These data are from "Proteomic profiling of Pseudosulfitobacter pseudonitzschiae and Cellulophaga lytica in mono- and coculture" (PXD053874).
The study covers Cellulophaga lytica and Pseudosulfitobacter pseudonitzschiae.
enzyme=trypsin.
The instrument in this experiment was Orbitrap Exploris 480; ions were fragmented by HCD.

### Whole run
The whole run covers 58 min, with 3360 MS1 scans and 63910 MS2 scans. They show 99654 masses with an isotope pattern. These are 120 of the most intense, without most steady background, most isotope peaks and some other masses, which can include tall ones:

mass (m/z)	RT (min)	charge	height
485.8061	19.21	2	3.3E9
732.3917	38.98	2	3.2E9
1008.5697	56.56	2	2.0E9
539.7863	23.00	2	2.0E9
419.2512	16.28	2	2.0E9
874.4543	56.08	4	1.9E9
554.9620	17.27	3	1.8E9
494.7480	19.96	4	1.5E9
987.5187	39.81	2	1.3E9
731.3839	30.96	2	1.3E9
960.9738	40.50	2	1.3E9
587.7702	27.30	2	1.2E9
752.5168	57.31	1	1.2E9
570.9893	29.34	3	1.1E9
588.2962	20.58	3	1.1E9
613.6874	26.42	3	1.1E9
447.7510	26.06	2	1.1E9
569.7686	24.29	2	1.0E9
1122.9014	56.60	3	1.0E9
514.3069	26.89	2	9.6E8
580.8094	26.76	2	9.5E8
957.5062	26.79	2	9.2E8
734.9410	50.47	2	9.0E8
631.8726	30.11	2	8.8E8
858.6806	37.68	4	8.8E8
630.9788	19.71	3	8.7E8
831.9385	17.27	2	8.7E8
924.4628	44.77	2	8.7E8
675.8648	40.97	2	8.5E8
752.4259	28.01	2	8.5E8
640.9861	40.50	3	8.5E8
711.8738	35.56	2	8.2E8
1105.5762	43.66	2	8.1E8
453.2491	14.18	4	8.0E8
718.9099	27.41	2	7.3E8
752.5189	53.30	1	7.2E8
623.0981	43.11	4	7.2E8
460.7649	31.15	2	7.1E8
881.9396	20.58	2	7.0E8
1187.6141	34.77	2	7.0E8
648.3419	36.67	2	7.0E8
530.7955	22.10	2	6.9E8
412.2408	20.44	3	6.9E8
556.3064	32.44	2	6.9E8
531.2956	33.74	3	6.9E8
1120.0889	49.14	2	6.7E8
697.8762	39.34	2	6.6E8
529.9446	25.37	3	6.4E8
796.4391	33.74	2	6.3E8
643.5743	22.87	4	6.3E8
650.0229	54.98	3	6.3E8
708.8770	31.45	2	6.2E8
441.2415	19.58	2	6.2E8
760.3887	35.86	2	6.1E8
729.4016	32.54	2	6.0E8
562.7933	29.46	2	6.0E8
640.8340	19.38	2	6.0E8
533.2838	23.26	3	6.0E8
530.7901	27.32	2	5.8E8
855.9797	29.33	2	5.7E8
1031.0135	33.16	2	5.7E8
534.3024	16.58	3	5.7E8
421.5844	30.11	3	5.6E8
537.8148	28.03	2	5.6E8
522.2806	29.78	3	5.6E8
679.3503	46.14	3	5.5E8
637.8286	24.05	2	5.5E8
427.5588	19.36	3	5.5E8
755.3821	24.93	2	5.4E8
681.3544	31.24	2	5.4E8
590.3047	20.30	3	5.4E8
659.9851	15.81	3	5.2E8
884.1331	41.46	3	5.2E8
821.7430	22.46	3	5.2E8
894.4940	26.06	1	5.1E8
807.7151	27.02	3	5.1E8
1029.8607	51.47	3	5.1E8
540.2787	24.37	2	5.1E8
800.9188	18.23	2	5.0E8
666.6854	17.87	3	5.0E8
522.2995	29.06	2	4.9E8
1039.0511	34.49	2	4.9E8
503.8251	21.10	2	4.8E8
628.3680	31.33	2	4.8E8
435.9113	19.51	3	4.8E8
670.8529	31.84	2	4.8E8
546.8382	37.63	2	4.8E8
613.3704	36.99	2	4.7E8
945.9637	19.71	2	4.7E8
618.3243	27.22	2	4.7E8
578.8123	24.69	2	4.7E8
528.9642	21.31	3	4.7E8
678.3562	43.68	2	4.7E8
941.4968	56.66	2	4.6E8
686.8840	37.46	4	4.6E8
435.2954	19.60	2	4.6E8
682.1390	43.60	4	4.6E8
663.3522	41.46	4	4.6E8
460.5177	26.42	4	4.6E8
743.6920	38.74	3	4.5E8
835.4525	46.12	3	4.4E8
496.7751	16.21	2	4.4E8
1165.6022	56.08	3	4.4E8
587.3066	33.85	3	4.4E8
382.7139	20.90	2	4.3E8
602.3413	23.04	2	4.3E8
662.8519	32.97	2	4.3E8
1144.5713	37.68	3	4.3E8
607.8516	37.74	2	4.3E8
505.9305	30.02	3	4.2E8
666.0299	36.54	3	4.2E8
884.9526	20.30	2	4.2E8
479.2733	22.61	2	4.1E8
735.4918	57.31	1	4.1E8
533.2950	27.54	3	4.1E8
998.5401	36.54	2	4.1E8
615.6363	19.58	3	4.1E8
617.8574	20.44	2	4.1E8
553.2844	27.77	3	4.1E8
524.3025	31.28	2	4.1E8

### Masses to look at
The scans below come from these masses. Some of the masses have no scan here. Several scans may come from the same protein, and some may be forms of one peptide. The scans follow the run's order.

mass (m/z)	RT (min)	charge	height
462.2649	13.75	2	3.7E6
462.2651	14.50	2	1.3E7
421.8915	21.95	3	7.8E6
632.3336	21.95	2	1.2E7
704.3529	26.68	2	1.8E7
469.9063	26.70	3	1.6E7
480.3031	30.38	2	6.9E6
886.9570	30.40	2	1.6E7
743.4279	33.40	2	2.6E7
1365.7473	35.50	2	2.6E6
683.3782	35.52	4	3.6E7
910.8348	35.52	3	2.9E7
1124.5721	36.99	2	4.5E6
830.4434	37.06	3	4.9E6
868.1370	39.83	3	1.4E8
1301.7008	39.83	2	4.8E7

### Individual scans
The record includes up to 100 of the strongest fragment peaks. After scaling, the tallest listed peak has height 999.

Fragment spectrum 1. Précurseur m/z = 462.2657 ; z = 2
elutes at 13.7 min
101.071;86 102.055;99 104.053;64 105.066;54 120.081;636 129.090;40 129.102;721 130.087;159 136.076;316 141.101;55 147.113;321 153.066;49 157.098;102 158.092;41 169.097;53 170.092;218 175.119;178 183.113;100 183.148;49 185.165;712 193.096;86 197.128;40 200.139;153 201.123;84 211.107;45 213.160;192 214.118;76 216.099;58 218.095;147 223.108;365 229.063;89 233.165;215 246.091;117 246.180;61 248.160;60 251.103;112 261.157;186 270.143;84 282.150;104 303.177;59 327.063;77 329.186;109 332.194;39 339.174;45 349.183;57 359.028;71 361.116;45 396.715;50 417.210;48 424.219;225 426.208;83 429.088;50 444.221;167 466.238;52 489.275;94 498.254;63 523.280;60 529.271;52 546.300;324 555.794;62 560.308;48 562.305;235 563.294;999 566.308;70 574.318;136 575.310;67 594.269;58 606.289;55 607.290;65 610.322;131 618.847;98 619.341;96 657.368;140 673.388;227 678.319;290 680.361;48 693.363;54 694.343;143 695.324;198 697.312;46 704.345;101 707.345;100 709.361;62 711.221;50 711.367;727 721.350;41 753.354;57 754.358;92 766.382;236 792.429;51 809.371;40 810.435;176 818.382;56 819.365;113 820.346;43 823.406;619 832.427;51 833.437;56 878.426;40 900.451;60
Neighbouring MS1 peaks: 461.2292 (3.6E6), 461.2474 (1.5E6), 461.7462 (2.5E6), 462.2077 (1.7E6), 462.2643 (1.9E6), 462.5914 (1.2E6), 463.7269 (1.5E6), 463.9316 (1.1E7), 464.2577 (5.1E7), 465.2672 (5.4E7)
Marked peaks: 147.113 is y1, 261.157 is y2, 424.219 is y3, 610.322 is y5, 711.367 is y6, 810.435 is y7, 213.160 is b2, 129.102 is y1-H2O, 130.087 is y1-NH3, 693.363 is y6-H2O, 694.343 is y6-NH3, 792.429 is y7-H2O, 396.715 is y7-H2O++, 185.165 is a2, 136.076 is immonium Y
Putative peptide: IVTSVYNK (prob. 99%)
Protein: starch synthase (Celly_1050, F0RES4)

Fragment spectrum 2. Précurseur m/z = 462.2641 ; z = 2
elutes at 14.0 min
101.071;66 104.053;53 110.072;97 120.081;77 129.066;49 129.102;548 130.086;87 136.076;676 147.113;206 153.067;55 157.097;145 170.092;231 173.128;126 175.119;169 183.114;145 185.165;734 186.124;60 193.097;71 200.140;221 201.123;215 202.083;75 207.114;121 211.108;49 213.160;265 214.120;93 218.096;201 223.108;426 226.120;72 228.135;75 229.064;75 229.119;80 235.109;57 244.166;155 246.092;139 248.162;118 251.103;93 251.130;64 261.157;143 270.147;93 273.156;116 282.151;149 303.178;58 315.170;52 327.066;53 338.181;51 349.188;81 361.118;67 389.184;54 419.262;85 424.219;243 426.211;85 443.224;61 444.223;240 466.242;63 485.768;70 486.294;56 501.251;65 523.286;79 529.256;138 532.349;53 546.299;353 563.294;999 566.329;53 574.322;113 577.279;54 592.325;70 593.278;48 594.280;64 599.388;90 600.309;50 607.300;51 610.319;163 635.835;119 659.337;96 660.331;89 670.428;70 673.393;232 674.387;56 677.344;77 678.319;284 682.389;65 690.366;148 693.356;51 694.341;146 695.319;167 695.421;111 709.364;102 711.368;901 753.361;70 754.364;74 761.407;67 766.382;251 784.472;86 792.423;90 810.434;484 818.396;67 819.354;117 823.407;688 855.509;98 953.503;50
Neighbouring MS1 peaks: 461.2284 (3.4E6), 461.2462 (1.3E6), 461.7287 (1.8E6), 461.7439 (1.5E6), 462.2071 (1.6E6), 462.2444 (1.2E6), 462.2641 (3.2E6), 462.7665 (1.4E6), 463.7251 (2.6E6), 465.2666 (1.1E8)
Same precursor as scan 1 and at about the same time. The peaks in common include that scan's b2, y1, y2, y3, y5, y6 and y7.
Marked peaks: 147.113 is y1, 261.157 is y2, 424.219 is y3, 523.286 is y4, 610.319 is y5, 711.368 is y6, 810.434 is y7, 213.160 is b2, 129.102 is y1-H2O, 130.086 is y1-NH3, 693.356 is y6-H2O, 694.341 is y6-NH3, 792.423 is y7-H2O, 185.165 is a2, 136.076 is immonium Y
Putative peptide: IVTSVYNK (prob. 99%)
Protein: starch synthase (Celly_1050, F0RES4)

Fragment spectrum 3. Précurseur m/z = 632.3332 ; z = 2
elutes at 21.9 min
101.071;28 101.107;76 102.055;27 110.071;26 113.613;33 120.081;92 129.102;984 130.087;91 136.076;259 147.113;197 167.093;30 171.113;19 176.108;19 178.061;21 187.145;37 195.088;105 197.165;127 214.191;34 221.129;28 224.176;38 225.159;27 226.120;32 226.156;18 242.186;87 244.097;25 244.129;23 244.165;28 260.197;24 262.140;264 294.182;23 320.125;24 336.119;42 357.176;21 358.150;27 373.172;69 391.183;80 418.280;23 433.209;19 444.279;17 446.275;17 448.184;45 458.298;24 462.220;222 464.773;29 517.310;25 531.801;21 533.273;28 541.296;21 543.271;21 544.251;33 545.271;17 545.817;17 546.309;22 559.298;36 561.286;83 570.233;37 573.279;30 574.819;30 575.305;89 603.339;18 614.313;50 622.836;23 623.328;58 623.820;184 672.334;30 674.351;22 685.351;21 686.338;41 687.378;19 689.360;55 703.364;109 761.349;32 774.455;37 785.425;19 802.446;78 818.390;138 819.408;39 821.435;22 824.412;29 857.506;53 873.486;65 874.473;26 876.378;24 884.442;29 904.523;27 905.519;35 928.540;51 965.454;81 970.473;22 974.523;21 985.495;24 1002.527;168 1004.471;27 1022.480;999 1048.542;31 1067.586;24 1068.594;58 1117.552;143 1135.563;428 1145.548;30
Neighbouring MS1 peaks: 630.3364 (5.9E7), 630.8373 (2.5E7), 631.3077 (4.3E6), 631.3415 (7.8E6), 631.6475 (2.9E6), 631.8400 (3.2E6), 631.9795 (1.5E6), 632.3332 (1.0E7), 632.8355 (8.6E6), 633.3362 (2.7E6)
Marked peaks: 147.113 is y1, 262.140 is y2, 391.183 is y3, 462.220 is y4, 575.305 is y5, 703.364 is y6, 818.390 is y7, 965.454 is y8, 1022.480 is y9, 1135.563 is y10, 242.186 is b2, 446.275 is b4, 689.360 is b6, 802.446 is b7, 873.486 is b8, 1002.527 is b9, 1117.552 is b10, 129.102 is y1-H2O, 130.087 is y1-NH3, 244.129 is y2-H2O, 373.172 is y3-H2O, 685.351 is y6-H2O, 686.338 is y6-NH3, 1004.471 is y9-H2O, 224.176 is b2-H2O, 225.159 is b2-NH3, 672.334 is b6-NH3, 785.425 is b7-NH3, 985.495 is b9-NH3, 101.107 is a1, 214.191 is a2, 418.280 is a4, 774.455 is a7, 623.328 is precursor-H2O++, 623.820 is precursor-NH3++, 171.113 is int IG, 320.125 is int GFD, 357.176 is int DQI, 433.209 is int IGFD, 448.184 is int GFDQ, 101.071 is immonium Q, 102.055 is immonium E, 120.081 is immonium F
Putative peptide: KIGFDQIAEDK (prob. 99%)
Protein: starch synthase (Celly_1050, F0RES4)

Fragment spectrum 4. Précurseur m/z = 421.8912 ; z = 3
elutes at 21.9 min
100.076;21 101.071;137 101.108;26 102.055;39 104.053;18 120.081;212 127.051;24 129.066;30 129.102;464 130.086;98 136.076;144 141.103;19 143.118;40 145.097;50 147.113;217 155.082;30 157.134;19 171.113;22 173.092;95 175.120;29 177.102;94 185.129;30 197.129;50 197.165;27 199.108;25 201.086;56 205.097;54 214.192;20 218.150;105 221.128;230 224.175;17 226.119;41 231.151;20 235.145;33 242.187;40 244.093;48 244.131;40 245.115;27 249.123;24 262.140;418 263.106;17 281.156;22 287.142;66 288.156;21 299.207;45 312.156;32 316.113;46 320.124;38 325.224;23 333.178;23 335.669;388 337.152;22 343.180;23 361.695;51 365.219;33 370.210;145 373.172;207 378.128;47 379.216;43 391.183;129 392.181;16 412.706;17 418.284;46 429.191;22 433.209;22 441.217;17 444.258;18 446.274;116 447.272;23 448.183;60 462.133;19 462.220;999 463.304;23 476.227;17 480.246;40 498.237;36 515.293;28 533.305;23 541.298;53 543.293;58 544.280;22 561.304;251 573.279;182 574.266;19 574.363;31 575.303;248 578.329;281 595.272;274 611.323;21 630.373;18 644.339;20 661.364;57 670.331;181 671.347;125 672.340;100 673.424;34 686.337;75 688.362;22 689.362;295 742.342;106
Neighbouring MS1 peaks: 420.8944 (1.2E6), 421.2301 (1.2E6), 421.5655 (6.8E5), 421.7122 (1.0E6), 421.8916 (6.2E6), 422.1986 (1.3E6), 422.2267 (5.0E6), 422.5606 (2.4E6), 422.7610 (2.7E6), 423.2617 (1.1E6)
Same neutral mass as scan 3, at another charge and at about the same time. Recurring here: scan 3's b2, b4, b6, y1, y2, y3, y4 and y5.
Marked peaks: 147.113 is y1, 262.140 is y2, 391.183 is y3, 462.220 is y4, 575.303 is y5, 288.156 is y5++, 242.187 is b2, 299.207 is b3, 446.274 is b4, 561.304 is b5, 281.156 is b5++, 689.362 is b6, 129.102 is y1-H2O, 130.086 is y1-NH3, 244.131 is y2-H2O, 245.115 is y2-NH3, 373.172 is y3-H2O, 686.337 is y6-NH3, 343.180 is y6-H2O++, 224.175 is b2-H2O, 141.103 is b3-H2O++, 543.293 is b5-H2O, 544.280 is b5-NH3, 671.347 is b6-H2O, 672.340 is b6-NH3, 101.108 is a1, 214.192 is a2, 418.284 is a4, 533.305 is a5, 661.364 is a6, 143.118 is int IG-CO, 157.134 is int IA-CO, 171.113 is int IG, 173.092 is int AE-CO, 177.102 is int GF-CO, 185.129 is int IA, 201.086 is int AE, 205.097 is int GF, 244.093 is int DQ, 316.113 is int AED, 320.124 is int GFD, 433.209 is int IGFD, 448.183 is int GFDQ, 101.071 is immonium Q, 102.055 is immonium E, 120.081 is immonium F
Putative peptide: KIGFDQIAEDK (prob. 99%)
Protein: starch synthase (Celly_1050, F0RES4)
Likely co-fragmented peptide: TFDDFAK, 2+, precursor 422.20. Ions: 218.150 is y2, 249.123 is b2, 365.219 is y3, 480.246 is y4, 595.272 is y5, 742.342 is y6

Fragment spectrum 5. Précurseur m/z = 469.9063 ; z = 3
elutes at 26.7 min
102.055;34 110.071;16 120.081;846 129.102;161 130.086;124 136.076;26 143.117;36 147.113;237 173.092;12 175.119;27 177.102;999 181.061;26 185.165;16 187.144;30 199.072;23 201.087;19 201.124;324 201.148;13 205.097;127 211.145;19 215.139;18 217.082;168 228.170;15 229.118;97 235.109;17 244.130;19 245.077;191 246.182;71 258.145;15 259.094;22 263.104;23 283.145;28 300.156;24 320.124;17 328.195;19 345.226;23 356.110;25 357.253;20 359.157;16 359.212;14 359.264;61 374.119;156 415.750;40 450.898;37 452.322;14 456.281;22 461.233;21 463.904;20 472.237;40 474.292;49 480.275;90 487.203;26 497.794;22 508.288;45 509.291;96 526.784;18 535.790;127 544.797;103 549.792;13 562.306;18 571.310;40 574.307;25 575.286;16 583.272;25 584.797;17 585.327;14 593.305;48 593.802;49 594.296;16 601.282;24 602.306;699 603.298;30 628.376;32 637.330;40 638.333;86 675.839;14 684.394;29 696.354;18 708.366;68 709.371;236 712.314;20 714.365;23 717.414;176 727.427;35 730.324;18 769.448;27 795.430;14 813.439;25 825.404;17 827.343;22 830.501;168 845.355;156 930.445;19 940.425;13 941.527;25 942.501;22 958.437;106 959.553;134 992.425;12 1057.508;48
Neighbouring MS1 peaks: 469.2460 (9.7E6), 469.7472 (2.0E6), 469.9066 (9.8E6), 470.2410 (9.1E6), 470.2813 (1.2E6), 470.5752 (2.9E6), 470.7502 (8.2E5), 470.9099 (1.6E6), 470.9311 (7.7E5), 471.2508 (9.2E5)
Marked peaks: 147.113 is y1, 246.182 is y2, 359.264 is y3, 474.292 is y4, 717.414 is y6, 359.212 is y6++, 830.501 is y7, 415.750 is y7++, 480.275 is y8++, 544.797 is y9++, 602.306 is y10++, 675.839 is y11++, 450.898 is y11+++, 205.097 is b2, 320.124 is b3, 129.102 is y1-H2O, 130.086 is y1-NH3, 228.170 is y2-H2O, 456.281 is y4-H2O, 941.527 is y8-H2O, 535.790 is y9-H2O++, 593.305 is y10-H2O++, 593.802 is y10-NH3++, 177.102 is a2, 463.904 is precursor-H2O+++, 217.082 is int DE-CO, 235.109 is int FD-CO, 244.130 is int DK, 245.077 is int DE, 259.094 is int EE, 263.104 is int FD, 356.110 is int DEE-H2O, 359.157 is int DKD, 374.119 is int DEE, 472.237 is int LDKD, 487.203 is int DEEL, 102.055 is immonium E, 120.081 is immonium F
Putative peptide: GFDEELDKDIVK (prob. 99%)
Protein: starch synthase (Celly_1050, F0RES4)
Likely co-fragmented peptide: DLAEYGIR, 2+, precursor 468.74. Ions: 175.119 is y1, 229.118 is b2, 300.156 is b3, 345.226 is y3, 508.288 is y4, 637.330 is y5, 708.366 is y6

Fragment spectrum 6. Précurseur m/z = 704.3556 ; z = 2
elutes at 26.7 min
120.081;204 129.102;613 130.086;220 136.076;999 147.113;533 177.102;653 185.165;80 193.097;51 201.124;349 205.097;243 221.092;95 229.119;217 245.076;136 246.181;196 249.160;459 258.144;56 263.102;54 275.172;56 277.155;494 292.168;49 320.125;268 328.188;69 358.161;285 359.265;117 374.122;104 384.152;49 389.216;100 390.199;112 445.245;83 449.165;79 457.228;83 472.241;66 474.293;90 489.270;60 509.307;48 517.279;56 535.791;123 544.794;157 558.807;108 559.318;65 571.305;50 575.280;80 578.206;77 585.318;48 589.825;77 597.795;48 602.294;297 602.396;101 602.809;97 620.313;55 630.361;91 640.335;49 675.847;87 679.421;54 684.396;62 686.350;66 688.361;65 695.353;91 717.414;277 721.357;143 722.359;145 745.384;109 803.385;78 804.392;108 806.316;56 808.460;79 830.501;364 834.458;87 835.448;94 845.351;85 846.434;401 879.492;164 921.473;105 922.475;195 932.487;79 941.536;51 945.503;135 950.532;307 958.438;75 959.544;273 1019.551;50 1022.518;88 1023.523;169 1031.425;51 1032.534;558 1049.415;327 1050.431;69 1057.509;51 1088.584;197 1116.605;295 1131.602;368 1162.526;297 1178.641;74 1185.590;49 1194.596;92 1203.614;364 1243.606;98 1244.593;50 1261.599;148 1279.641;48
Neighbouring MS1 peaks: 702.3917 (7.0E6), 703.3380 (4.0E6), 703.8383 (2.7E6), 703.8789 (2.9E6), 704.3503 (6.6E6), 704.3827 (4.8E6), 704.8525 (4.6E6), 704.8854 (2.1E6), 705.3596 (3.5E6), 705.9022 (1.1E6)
Same neutral mass as scan 5, at another charge and at about the same time. Recurring here: that scan's y1, y2, y3, y4, y6, y7, y9++ and y11++.
Marked peaks: 147.113 is y1, 246.181 is y2, 359.265 is y3, 474.293 is y4, 602.396 is y5, 717.414 is y6, 830.501 is y7, 959.544 is y8, 1088.584 is y9, 544.794 is y9++, 1203.614 is y10, 675.847 is y11++, 205.097 is b2, 320.125 is b3, 449.165 is b4, 578.206 is b5, 806.316 is b7, 1162.526 is b10, 1261.599 is b11, 129.102 is y1-H2O, 130.086 is y1-NH3, 941.536 is y8-H2O, 535.791 is y9-H2O++, 1185.590 is y10-H2O, 1031.425 is b9-H2O, 177.102 is a2, 695.353 is precursor-H2O++, 328.188 is int DIV, 358.161 is int ELD, 374.122 is int DEE, 472.241 is int LDKD, 120.081 is immonium F
Putative peptide: GFDEELDKDIVK (prob. 99%)
Protein: starch synthase (Celly_1050, F0RES4)

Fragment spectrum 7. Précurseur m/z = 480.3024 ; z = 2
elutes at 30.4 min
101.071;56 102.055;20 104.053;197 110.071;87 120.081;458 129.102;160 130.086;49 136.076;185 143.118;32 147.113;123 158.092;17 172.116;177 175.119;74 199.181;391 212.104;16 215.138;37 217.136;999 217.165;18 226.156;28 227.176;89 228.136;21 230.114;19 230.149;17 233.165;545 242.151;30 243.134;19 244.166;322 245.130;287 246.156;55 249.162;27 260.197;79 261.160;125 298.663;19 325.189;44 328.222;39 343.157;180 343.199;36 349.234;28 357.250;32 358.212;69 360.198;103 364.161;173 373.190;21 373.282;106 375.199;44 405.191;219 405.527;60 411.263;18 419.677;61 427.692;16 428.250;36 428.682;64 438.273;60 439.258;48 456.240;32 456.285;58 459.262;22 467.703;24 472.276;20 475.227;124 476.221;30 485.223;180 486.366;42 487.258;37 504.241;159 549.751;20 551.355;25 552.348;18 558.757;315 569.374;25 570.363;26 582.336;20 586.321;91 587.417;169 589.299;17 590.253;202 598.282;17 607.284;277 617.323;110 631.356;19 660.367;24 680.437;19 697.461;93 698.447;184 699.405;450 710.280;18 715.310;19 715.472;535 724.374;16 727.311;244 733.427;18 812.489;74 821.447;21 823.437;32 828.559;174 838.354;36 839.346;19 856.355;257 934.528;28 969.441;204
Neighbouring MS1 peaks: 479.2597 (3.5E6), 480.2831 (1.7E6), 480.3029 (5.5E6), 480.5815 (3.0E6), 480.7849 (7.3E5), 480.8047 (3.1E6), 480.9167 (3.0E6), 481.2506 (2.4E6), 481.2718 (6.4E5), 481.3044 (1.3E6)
Marked peaks: 147.113 is y1, 260.197 is y2, 373.282 is y3, 486.366 is y4, 587.417 is y5, 715.472 is y6, 828.559 is y7, 245.130 is b2, 373.190 is b3, 129.102 is y1-H2O, 130.086 is y1-NH3, 697.461 is y6-H2O, 698.447 is y6-NH3, 349.234 is y6-H2O++, 217.136 is a2, 325.189 is int IQT-H2O, 328.222 is int TIL, 343.199 is int IQT, 456.285 is int IQTI, 101.071 is immonium Q, 104.053 is immonium M
Putative peptide: MIQTILLK (prob. 99%)
Protein: 2-alkenal reductase (Celly_2842, F0RBK9)

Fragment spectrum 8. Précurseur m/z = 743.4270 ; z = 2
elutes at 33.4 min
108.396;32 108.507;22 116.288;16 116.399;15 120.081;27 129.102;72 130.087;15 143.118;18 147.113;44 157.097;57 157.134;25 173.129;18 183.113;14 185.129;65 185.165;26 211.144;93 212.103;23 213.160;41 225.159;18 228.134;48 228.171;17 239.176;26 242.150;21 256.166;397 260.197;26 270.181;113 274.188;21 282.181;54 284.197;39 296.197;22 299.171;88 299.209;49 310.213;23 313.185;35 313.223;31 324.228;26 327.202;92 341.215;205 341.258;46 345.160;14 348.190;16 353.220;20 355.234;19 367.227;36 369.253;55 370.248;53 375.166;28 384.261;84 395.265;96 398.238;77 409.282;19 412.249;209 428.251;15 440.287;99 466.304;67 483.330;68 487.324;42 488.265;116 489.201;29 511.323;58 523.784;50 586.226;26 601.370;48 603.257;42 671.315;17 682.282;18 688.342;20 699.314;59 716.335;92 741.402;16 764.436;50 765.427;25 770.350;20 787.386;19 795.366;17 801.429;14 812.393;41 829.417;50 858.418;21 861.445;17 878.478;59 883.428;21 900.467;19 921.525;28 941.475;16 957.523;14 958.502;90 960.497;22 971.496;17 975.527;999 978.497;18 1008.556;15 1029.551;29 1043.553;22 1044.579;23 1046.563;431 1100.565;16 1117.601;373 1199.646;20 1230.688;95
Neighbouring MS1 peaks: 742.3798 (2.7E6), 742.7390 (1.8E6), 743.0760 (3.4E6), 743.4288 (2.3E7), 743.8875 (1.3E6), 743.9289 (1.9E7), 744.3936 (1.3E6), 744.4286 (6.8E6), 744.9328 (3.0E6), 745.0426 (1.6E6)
Marked peaks: 147.113 is y1, 260.197 is y2, 487.324 is y4, 601.370 is y5, 764.436 is y6, 878.478 is y7, 975.527 is y8, 488.265 is y8++, 1046.563 is y9, 523.784 is y9++, 1117.601 is y10, 1230.688 is y11, 157.097 is b2, 256.166 is b3, 369.253 is b4, 440.287 is b5, 511.323 is b6, 130.087 is y1-NH3, 861.445 is y7-NH3, 958.502 is y8-NH3, 1100.565 is y10-NH3, 129.102 is a2, 228.171 is a3, 341.258 is a4, 483.330 is a6, 157.134 is int LA-CO, 185.129 is int LA, 185.165 is int VL-CO, 212.103 is int PN, 213.160 is int VL, 228.134 is int NL, 270.181 is int GVL, 284.197 is int VLA, 353.220 is int LAAP, 355.234 is int VLAA, 375.166 is int PNY, 603.257 is int PNYNN, 716.335 is int PNYNNL
Putative peptide: VGVLAAPNYNNLLK (prob. 99%)
Protein: starch synthase (Celly_1050, F0RES4)

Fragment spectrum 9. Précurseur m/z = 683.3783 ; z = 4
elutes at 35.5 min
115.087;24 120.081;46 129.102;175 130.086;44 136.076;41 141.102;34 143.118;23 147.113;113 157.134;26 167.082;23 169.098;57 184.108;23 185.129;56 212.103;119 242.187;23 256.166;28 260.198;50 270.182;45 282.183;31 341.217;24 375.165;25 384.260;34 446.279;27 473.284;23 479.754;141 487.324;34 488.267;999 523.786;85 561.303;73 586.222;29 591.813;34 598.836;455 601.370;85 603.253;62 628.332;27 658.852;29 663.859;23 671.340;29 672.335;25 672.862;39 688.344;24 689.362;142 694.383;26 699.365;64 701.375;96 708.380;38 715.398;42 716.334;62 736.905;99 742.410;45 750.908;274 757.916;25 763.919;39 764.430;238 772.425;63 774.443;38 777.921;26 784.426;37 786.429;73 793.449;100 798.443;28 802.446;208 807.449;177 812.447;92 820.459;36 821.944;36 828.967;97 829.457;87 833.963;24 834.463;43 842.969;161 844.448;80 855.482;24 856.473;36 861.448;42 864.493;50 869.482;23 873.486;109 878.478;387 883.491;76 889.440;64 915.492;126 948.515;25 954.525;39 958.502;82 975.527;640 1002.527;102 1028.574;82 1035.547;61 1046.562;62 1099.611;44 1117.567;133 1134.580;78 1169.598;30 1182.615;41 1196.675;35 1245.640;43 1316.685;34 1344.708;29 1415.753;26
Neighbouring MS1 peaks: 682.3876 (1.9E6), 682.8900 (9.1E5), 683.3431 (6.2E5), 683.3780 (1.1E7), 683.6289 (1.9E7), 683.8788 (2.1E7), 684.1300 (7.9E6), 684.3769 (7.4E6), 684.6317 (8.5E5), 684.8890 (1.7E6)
Against scan 8, the neutral mass is about 1244.64 Da heavier. Shared peaks include scan 8's y4, y5, y6, y7, y8, y8++, y9 and y9++.
Marked peaks: 147.113 is y1, 260.198 is y2, 487.324 is y4, 601.370 is y5, 764.430 is y6, 878.478 is y7, 975.527 is y8, 488.267 is y8++, 1046.562 is y9, 523.786 is y9++, 242.187 is b2, 446.279 is b4, 561.303 is b5, 689.362 is b6, 802.446 is b7, 873.486 is b8, 1002.527 is b9, 1245.640 is b11, 1344.708 is b12, 672.862 is b12++, 701.375 is b13++, 750.908 is b14++, 807.449 is b15++, 842.969 is b16++, 129.102 is y1-H2O, 130.086 is y1-NH3, 861.448 is y7-NH3, 958.502 is y8-NH3, 479.754 is y8-NH3++, 282.183 is b3-NH3, 141.102 is b3-H2O++, 672.335 is b6-NH3, 855.482 is b8-H2O, 663.859 is b12-H2O++, 798.443 is b15-H2O++, 833.963 is b16-H2O++, 834.463 is b16-NH3++, 869.482 is b17-H2O++, 157.134 is int IA-CO, 169.098 is int AP, 184.108 is int PN-CO, 185.129 is int IA, 212.103 is int PN, 256.166 is int VGV, 270.182 is int GVL, 341.217 is int NLL, 375.165 is int PNY, 384.260 is int KVGV, 603.253 is int PNYNN, 716.334 is int PNYNNL, 120.081 is immonium F, 136.076 is immonium Y
Putative peptide: KIGFDQIAEDKVGVLAAPNYNNLLK (prob. 99%)
Protein: starch synthase (Celly_1050, F0RES4)

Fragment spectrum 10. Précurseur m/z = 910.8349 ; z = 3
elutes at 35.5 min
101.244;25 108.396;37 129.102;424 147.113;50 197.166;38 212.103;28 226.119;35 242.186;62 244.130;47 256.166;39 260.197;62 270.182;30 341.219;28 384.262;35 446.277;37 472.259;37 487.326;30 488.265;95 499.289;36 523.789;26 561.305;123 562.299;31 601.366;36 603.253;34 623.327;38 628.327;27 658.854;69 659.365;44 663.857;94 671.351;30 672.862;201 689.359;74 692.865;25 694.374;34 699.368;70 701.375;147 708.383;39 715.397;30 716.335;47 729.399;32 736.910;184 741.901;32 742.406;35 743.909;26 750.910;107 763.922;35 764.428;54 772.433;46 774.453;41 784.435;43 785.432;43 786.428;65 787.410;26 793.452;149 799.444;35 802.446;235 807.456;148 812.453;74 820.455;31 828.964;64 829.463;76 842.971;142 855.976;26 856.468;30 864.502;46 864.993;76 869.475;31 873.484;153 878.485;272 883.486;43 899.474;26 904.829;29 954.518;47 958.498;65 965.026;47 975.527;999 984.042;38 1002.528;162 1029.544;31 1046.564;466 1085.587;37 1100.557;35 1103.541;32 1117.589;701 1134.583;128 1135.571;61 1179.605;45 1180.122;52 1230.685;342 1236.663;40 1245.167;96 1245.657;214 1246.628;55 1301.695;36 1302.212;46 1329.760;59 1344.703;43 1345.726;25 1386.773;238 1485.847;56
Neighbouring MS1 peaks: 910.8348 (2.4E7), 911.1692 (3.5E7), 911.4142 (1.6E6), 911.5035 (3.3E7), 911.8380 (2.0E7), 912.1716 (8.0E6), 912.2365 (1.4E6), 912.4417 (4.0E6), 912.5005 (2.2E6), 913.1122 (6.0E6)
The same neutral mass as scan 9, at another charge and at about the same time. Recurring here: that scan's y4, y5, y6, y7, y8, y8++, y9 and y9++.
Marked peaks: 147.113 is y1, 260.197 is y2, 487.326 is y4, 601.366 is y5, 764.428 is y6, 878.485 is y7, 975.527 is y8, 488.265 is y8++, 1046.564 is y9, 523.789 is y9++, 1117.589 is y10, 1230.685 is y11, 1329.760 is y12, 1386.773 is y13, 1485.847 is y14, 864.993 is y16++, 965.026 is y18++, 1085.587 is y20++, 1245.167 is y23++, 1301.695 is y24++, 242.186 is b2, 446.277 is b4, 561.305 is b5, 689.359 is b6, 802.446 is b7, 873.484 is b8, 1002.528 is b9, 1245.657 is b11, 623.327 is b11++, 1344.703 is b12, 672.862 is b12++, 701.375 is b13++, 750.910 is b14++, 807.456 is b15++, 842.971 is b16++, 984.042 is b19++, 1179.605 is b22++, 129.102 is y1-H2O, 958.498 is y8-NH3, 1029.544 is y9-NH3, 1100.557 is y10-NH3, 855.976 is y16-H2O++, 1134.583 is y21-NH3++, 1236.663 is y23-NH3++, 671.351 is b6-H2O, 784.435 is b7-H2O, 785.432 is b7-NH3, 856.468 is b8-NH3, 663.857 is b12-H2O++, 692.865 is b13-NH3++, 741.901 is b14-H2O++, 742.406 is b14-NH3++, 869.475 is b17-H2O++, 774.453 is a7, 904.829 is precursor-H2O+++, 212.103 is int PN, 244.130 is int DK, 256.166 is int VGV, 270.182 is int GVL, 341.219 is int NLL, 384.262 is int KVGV, 603.253 is int PNYNN, 716.335 is int PNYNNL
Putative peptide: KIGFDQIAEDKVGVLAAPNYNNLLK (prob. 99%)
Protein: starch synthase (Celly_1050, F0RES4)

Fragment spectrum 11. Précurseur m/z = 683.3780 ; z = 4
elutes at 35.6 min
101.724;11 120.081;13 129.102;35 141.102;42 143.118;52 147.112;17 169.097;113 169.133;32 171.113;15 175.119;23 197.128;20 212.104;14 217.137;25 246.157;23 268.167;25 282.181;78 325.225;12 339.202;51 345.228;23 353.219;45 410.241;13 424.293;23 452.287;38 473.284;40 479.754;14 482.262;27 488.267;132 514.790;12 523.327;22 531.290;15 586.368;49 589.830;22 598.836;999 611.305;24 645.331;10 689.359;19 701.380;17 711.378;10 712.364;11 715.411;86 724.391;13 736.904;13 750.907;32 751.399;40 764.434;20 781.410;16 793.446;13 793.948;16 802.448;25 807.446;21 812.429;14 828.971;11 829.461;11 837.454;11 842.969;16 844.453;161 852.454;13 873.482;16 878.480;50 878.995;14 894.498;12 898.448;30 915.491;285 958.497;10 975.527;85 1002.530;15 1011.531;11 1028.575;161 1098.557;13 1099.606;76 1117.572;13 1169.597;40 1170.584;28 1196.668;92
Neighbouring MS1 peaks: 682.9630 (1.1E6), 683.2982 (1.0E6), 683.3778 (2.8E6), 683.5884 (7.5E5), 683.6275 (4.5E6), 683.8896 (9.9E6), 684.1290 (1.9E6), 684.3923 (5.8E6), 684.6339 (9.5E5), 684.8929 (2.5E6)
The same neutral mass as scan 10, in a different charge state and at about the same time. Recurring here: scan 10's b14++, b15++, b16++, y1, y6, y7, y8 and y8++.
Marked peaks: 147.112 is y1, 764.434 is y6, 878.480 is y7, 975.527 is y8, 488.267 is y8++, 689.359 is b6, 802.448 is b7, 873.482 is b8, 1002.530 is b9, 1117.572 is b10, 701.380 is b13++, 750.907 is b14++, 807.446 is b15++, 842.969 is b16++, 129.102 is y1-H2O, 958.497 is y8-NH3, 479.754 is y8-NH3++, 282.181 is b3-NH3, 141.102 is b3-H2O++, 1170.584 is b22-H2O++, 120.081 is immonium F
Putative peptide: KIGFDQIAEDKVGVLAAPNYNNLLK (prob. 99%)
Protein: starch synthase (Celly_1050, F0RES4)

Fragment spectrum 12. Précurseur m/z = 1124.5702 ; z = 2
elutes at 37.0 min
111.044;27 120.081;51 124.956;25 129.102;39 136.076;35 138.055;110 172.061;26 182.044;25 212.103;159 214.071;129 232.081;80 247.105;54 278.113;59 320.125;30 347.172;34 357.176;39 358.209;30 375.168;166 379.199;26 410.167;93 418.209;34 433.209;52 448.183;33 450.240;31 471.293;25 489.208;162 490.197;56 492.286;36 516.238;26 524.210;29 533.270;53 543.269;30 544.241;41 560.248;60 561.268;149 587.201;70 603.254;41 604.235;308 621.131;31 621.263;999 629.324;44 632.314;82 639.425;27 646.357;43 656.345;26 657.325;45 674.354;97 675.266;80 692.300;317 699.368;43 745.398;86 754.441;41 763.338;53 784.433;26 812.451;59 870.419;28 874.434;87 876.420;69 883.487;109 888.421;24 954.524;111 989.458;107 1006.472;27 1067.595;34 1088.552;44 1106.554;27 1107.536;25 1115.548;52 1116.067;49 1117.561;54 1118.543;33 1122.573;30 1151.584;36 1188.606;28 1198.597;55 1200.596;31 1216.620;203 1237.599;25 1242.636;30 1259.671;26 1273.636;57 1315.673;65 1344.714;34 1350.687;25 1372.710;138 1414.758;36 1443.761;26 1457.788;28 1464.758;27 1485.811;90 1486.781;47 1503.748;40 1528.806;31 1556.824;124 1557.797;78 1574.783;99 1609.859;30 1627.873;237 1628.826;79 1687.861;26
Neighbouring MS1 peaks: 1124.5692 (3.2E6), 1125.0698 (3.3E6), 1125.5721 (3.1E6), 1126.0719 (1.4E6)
Marked peaks: 247.105 is y2, 410.167 is y3, 524.210 is y4, 621.263 is y5, 692.300 is y6, 763.338 is y7, 876.420 is y8, 1259.671 is y12, 1503.748 is y14, 1574.783 is y15, 1687.861 is y16, 433.209 is b4, 561.268 is b5, 674.354 is b6, 745.398 is b7, 874.434 is b8, 989.458 is b9, 1117.561 is b10, 1216.620 is b11, 1273.636 is b12, 1372.710 is b13, 1485.811 is b14, 1556.824 is b15, 1627.873 is b16, 604.235 is y5-NH3, 675.266 is y6-NH3, 1242.636 is y12-NH3, 544.241 is b5-NH3, 656.345 is b6-H2O, 657.325 is b6-NH3, 1198.597 is b11-H2O, 1609.859 is b16-H2O, 533.270 is a5, 646.357 is a6, 1344.714 is a13, 1115.548 is precursor-H2O++, 1116.067 is precursor-NH3++, 212.103 is int PN, 278.113 is int NY, 320.125 is int GFD, 357.176 is int DQI, 375.168 is int PNY, 448.183 is int GFDQ, 489.208 is int PNYN, 120.081 is immonium F, 136.076 is immonium Y
Putative peptide: IGFDQIAEDKVGVLAAPNYNN (prob. 99%)
Protein: starch synthase (Celly_1050, F0RES4)

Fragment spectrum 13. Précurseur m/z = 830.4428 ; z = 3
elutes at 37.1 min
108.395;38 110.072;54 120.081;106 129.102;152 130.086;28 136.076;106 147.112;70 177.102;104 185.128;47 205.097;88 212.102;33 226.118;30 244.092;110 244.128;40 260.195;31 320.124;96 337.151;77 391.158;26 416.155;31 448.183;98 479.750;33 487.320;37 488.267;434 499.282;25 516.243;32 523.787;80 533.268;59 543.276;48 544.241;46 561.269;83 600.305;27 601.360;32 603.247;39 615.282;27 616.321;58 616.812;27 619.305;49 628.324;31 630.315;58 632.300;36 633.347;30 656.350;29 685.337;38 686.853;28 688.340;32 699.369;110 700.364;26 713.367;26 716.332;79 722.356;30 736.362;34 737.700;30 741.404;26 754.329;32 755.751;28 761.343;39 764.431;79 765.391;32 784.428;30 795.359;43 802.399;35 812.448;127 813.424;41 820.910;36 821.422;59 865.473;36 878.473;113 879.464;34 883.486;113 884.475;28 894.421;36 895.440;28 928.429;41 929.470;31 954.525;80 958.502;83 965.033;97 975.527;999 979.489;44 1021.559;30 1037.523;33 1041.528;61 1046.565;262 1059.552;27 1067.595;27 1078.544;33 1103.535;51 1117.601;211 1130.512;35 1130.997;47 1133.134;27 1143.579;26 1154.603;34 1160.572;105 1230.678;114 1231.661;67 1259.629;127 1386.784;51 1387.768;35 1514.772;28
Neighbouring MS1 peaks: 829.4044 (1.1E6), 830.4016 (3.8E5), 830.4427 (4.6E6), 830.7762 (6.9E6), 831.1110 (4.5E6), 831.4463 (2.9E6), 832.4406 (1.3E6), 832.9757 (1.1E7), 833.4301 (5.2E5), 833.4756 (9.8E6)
Against scan 10, the neutral mass is about 241.18 Da lighter. Shared peaks include that scan's y8, y8++, y9, y9++, y10, y11, y13 and y18++. Shifted by that mass: that scan's b4 to 205.097 (b2 here), b5 to 320.124 (b3 here), b6 to 448.183 (b4 here), b7 to 561.269 (b5 here), b8 to 632.300 (b6 here).
Marked peaks: 147.112 is y1, 260.195 is y2, 487.320 is y4, 601.360 is y5, 764.431 is y6, 878.473 is y7, 975.527 is y8, 488.267 is y8++, 1046.565 is y9, 523.787 is y9++, 1117.601 is y10, 1230.678 is y11, 1386.784 is y13, 965.033 is y18++, 1021.559 is y19++, 205.097 is b2, 320.124 is b3, 448.183 is b4, 561.269 is b5, 632.300 is b6, 761.343 is b7, 1103.535 is b10, 1160.572 is b11, 1259.629 is b12, 630.315 is b12++, 686.853 is b13++, 1514.772 is b15, 129.102 is y1-H2O, 130.086 is y1-NH3, 958.502 is y8-NH3, 479.750 is y8-NH3++, 544.241 is b5-NH3, 615.282 is b6-NH3, 543.276 is b10-H2O++, 713.367 is b14-H2O++, 177.102 is a2, 533.268 is a5, 185.128 is int IA, 212.102 is int PN, 244.092 is int DQ, 244.128 is int DK, 391.158 is int FDQ, 603.247 is int PNYNN, 716.332 is int PNYNNL, 120.081 is immonium F, 136.076 is immonium Y
Putative peptide: GFDQIAEDKVGVLAAPNYNNLLK (prob. 99%)
Protein: starch synthase (Celly_1050, F0RES4)

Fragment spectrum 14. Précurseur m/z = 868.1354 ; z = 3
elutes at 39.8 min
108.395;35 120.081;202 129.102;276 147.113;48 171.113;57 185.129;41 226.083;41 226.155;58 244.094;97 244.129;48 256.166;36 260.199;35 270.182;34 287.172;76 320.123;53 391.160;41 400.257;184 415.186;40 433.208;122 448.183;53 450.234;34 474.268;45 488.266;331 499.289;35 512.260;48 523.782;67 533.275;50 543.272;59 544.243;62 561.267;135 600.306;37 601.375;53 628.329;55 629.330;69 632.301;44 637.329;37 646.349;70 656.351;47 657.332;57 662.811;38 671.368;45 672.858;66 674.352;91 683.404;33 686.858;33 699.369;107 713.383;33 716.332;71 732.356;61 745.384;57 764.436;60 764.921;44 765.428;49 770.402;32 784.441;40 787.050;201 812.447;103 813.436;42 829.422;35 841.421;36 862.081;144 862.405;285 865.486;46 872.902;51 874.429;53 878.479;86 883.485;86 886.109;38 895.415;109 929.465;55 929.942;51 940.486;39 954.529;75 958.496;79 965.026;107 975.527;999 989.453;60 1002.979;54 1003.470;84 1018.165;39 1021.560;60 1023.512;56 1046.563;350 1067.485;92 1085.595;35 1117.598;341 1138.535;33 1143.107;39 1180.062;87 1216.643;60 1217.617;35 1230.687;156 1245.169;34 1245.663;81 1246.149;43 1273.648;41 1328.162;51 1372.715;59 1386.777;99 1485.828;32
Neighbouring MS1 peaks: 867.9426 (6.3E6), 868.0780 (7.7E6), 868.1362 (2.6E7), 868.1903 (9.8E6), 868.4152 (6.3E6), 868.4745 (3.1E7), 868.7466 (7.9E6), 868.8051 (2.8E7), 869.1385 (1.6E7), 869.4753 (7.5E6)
Against scan 13, the neutral mass is about 113.08 Da heavier. The peaks in common include that scan's y8++, y9, y9++, y10, y11, y13, y18++ and y19++. Moved by the same mass: scan 13's b3 to 433.208 (b4 here), b4 to 561.267 (b5 here), b5 to 674.352 (b6 here), b6 to 745.384 (b7 here), b7 to 874.429 (b8 here).
Marked peaks: 147.113 is y1, 260.199 is y2, 601.375 is y5, 764.436 is y6, 878.479 is y7, 975.527 is y8, 488.266 is y8++, 1046.563 is y9, 523.782 is y9++, 1117.598 is y10, 1230.687 is y11, 1386.777 is y13, 1485.828 is y14, 965.026 is y18++, 1021.560 is y19++, 1085.595 is y20++, 1143.107 is y21++, 1245.169 is y23++, 171.113 is b2, 433.208 is b4, 561.267 is b5, 674.352 is b6, 745.384 is b7, 874.429 is b8, 989.453 is b9, 1216.643 is b11, 1273.648 is b12, 637.329 is b12++, 1372.715 is b13, 686.858 is b13++, 129.102 is y1-H2O, 958.496 is y8-NH3, 544.243 is b5-NH3, 656.351 is b6-H2O, 657.332 is b6-NH3, 600.306 is b11-NH3++, 628.329 is b12-H2O++, 770.402 is b15-NH3++, 533.275 is a5, 185.129 is int IA, 244.129 is int DK, 256.166 is int VGV, 270.182 is int GVL, 320.123 is int GFD, 391.160 is int FDQ, 448.183 is int GFDQ, 716.332 is int PNYNNL, 120.081 is immonium F, 1245.663 is y23++ isotope
Putative peptide: IGFDQIAEDKVGVLAAPNYNNLLK (prob. 99%)
Protein: starch synthase (Celly_1050, F0RES4)
Likely co-fragmented peptide: QDPKEFLASFDWDKYEEGIER, 3+, precursor 868.08. Ions: 244.094 is b2, 474.268 is y4, 732.356 is y6, 895.415 is y7, 1023.512 is y8, 1138.535 is y9

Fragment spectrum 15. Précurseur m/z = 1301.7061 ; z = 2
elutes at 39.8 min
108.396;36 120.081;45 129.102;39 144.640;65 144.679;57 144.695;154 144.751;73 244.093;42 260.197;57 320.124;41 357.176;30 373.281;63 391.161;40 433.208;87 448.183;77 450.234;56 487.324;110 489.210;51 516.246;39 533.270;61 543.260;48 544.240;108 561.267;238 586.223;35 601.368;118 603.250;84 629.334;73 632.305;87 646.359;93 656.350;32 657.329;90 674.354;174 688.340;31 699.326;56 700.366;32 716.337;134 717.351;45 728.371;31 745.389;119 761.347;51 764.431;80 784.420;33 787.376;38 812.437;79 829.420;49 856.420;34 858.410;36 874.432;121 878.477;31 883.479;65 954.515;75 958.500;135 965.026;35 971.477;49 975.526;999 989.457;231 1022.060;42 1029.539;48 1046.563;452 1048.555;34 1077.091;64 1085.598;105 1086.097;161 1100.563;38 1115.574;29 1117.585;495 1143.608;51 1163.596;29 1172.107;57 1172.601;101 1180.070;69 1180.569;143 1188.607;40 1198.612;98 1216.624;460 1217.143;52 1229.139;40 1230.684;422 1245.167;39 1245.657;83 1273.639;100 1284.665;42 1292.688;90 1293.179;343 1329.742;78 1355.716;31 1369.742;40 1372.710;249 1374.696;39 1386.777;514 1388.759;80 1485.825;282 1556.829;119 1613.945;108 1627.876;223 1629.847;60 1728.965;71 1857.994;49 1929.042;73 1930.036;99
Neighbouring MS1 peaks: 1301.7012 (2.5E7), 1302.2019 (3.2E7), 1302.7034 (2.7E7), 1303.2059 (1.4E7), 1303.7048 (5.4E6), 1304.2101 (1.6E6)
Same neutral mass as scan 14, in a different charge state and at about the same time. Recurring here: scan 14's y7, y8, y9, y11, y13, y18++, y20++ and y23++.
Marked peaks: 260.197 is y2, 373.281 is y3, 487.324 is y4, 601.368 is y5, 764.431 is y6, 878.477 is y7, 975.526 is y8, 1046.563 is y9, 1230.684 is y11, 1329.742 is y12, 1386.777 is y13, 1613.945 is y15, 1728.965 is y16, 1857.994 is y17, 1929.042 is y18, 965.026 is y18++, 1085.598 is y20++, 1245.167 is y23++, 433.208 is b4, 561.267 is b5, 674.354 is b6, 745.389 is b7, 874.432 is b8, 989.457 is b9, 1216.624 is b11, 1273.639 is b12, 1372.710 is b13, 1556.829 is b15, 1627.876 is b16, 1172.107 is b22++, 129.102 is y1-H2O, 958.500 is y8-NH3, 1029.539 is y9-NH3, 1369.742 is y13-NH3, 1077.091 is y20-NH3++, 543.260 is b5-H2O, 544.240 is b5-NH3, 657.329 is b6-NH3, 856.420 is b8-H2O, 1198.612 is b11-H2O, 1163.596 is b22-NH3++, 533.270 is a5, 646.359 is a6, 1292.688 is precursor-H2O++, 1293.179 is precursor-NH3++, 244.093 is int DQ, 320.124 is int GFD, 357.176 is int DQI, 391.161 is int FDQ, 448.183 is int GFDQ, 489.210 is int PNYN, 603.250 is int PNYNN, 716.337 is int PNYNNL, 120.081 is immonium F, 1086.097 is y20++ isotope, 1172.601 is b22++ isotope, 1930.036 is y18 isotope
Putative peptide: IGFDQIAEDKVGVLAAPNYNNLLK (prob. 99%)
Protein: starch synthase (Celly_1050, F0RES4)

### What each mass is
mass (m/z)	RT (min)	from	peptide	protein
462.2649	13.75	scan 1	IVTSVYNK	starch synthase (F0RES4)
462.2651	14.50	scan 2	IVTSVYNK	starch synthase (F0RES4)
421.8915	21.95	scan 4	KIGFDQIAEDK	starch synthase (F0RES4)
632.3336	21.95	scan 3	KIGFDQIAEDK	starch synthase (F0RES4)
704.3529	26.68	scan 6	GFDEELDKDIVK	starch synthase (F0RES4)
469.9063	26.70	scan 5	GFDEELDKDIVK	starch synthase (F0RES4)
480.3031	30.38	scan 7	MIQTILLK	2-alkenal reductase (F0RBK9)
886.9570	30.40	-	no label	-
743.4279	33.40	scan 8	VGVLAAPNYNNLLK	starch synthase (F0RES4)
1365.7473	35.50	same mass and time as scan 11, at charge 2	KIGFDQIAEDKVGVLAAPNYNNLLK	starch synthase (F0RES4)
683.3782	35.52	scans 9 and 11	KIGFDQIAEDKVGVLAAPNYNNLLK	starch synthase (F0RES4)
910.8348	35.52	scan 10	KIGFDQIAEDKVGVLAAPNYNNLLK	starch synthase (F0RES4)
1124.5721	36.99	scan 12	IGFDQIAEDKVGVLAAPNYNN	starch synthase (F0RES4)
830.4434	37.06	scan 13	GFDQIAEDKVGVLAAPNYNNLLK	starch synthase (F0RES4)
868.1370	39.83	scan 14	IGFDQIAEDKVGVLAAPNYNNLLK	starch synthase (F0RES4)
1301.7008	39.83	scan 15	IGFDQIAEDKVGVLAAPNYNNLLK	starch synthase (F0RES4)

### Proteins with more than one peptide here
- Scans 1, 2, 3, 4, 5, 6, 8, 9, 10, 11, 12, 13, 14 and 15: 8 peptides of starch synthase (Celly_1050, F0RES4). These scans cover residues 171-215 of its 269 residues.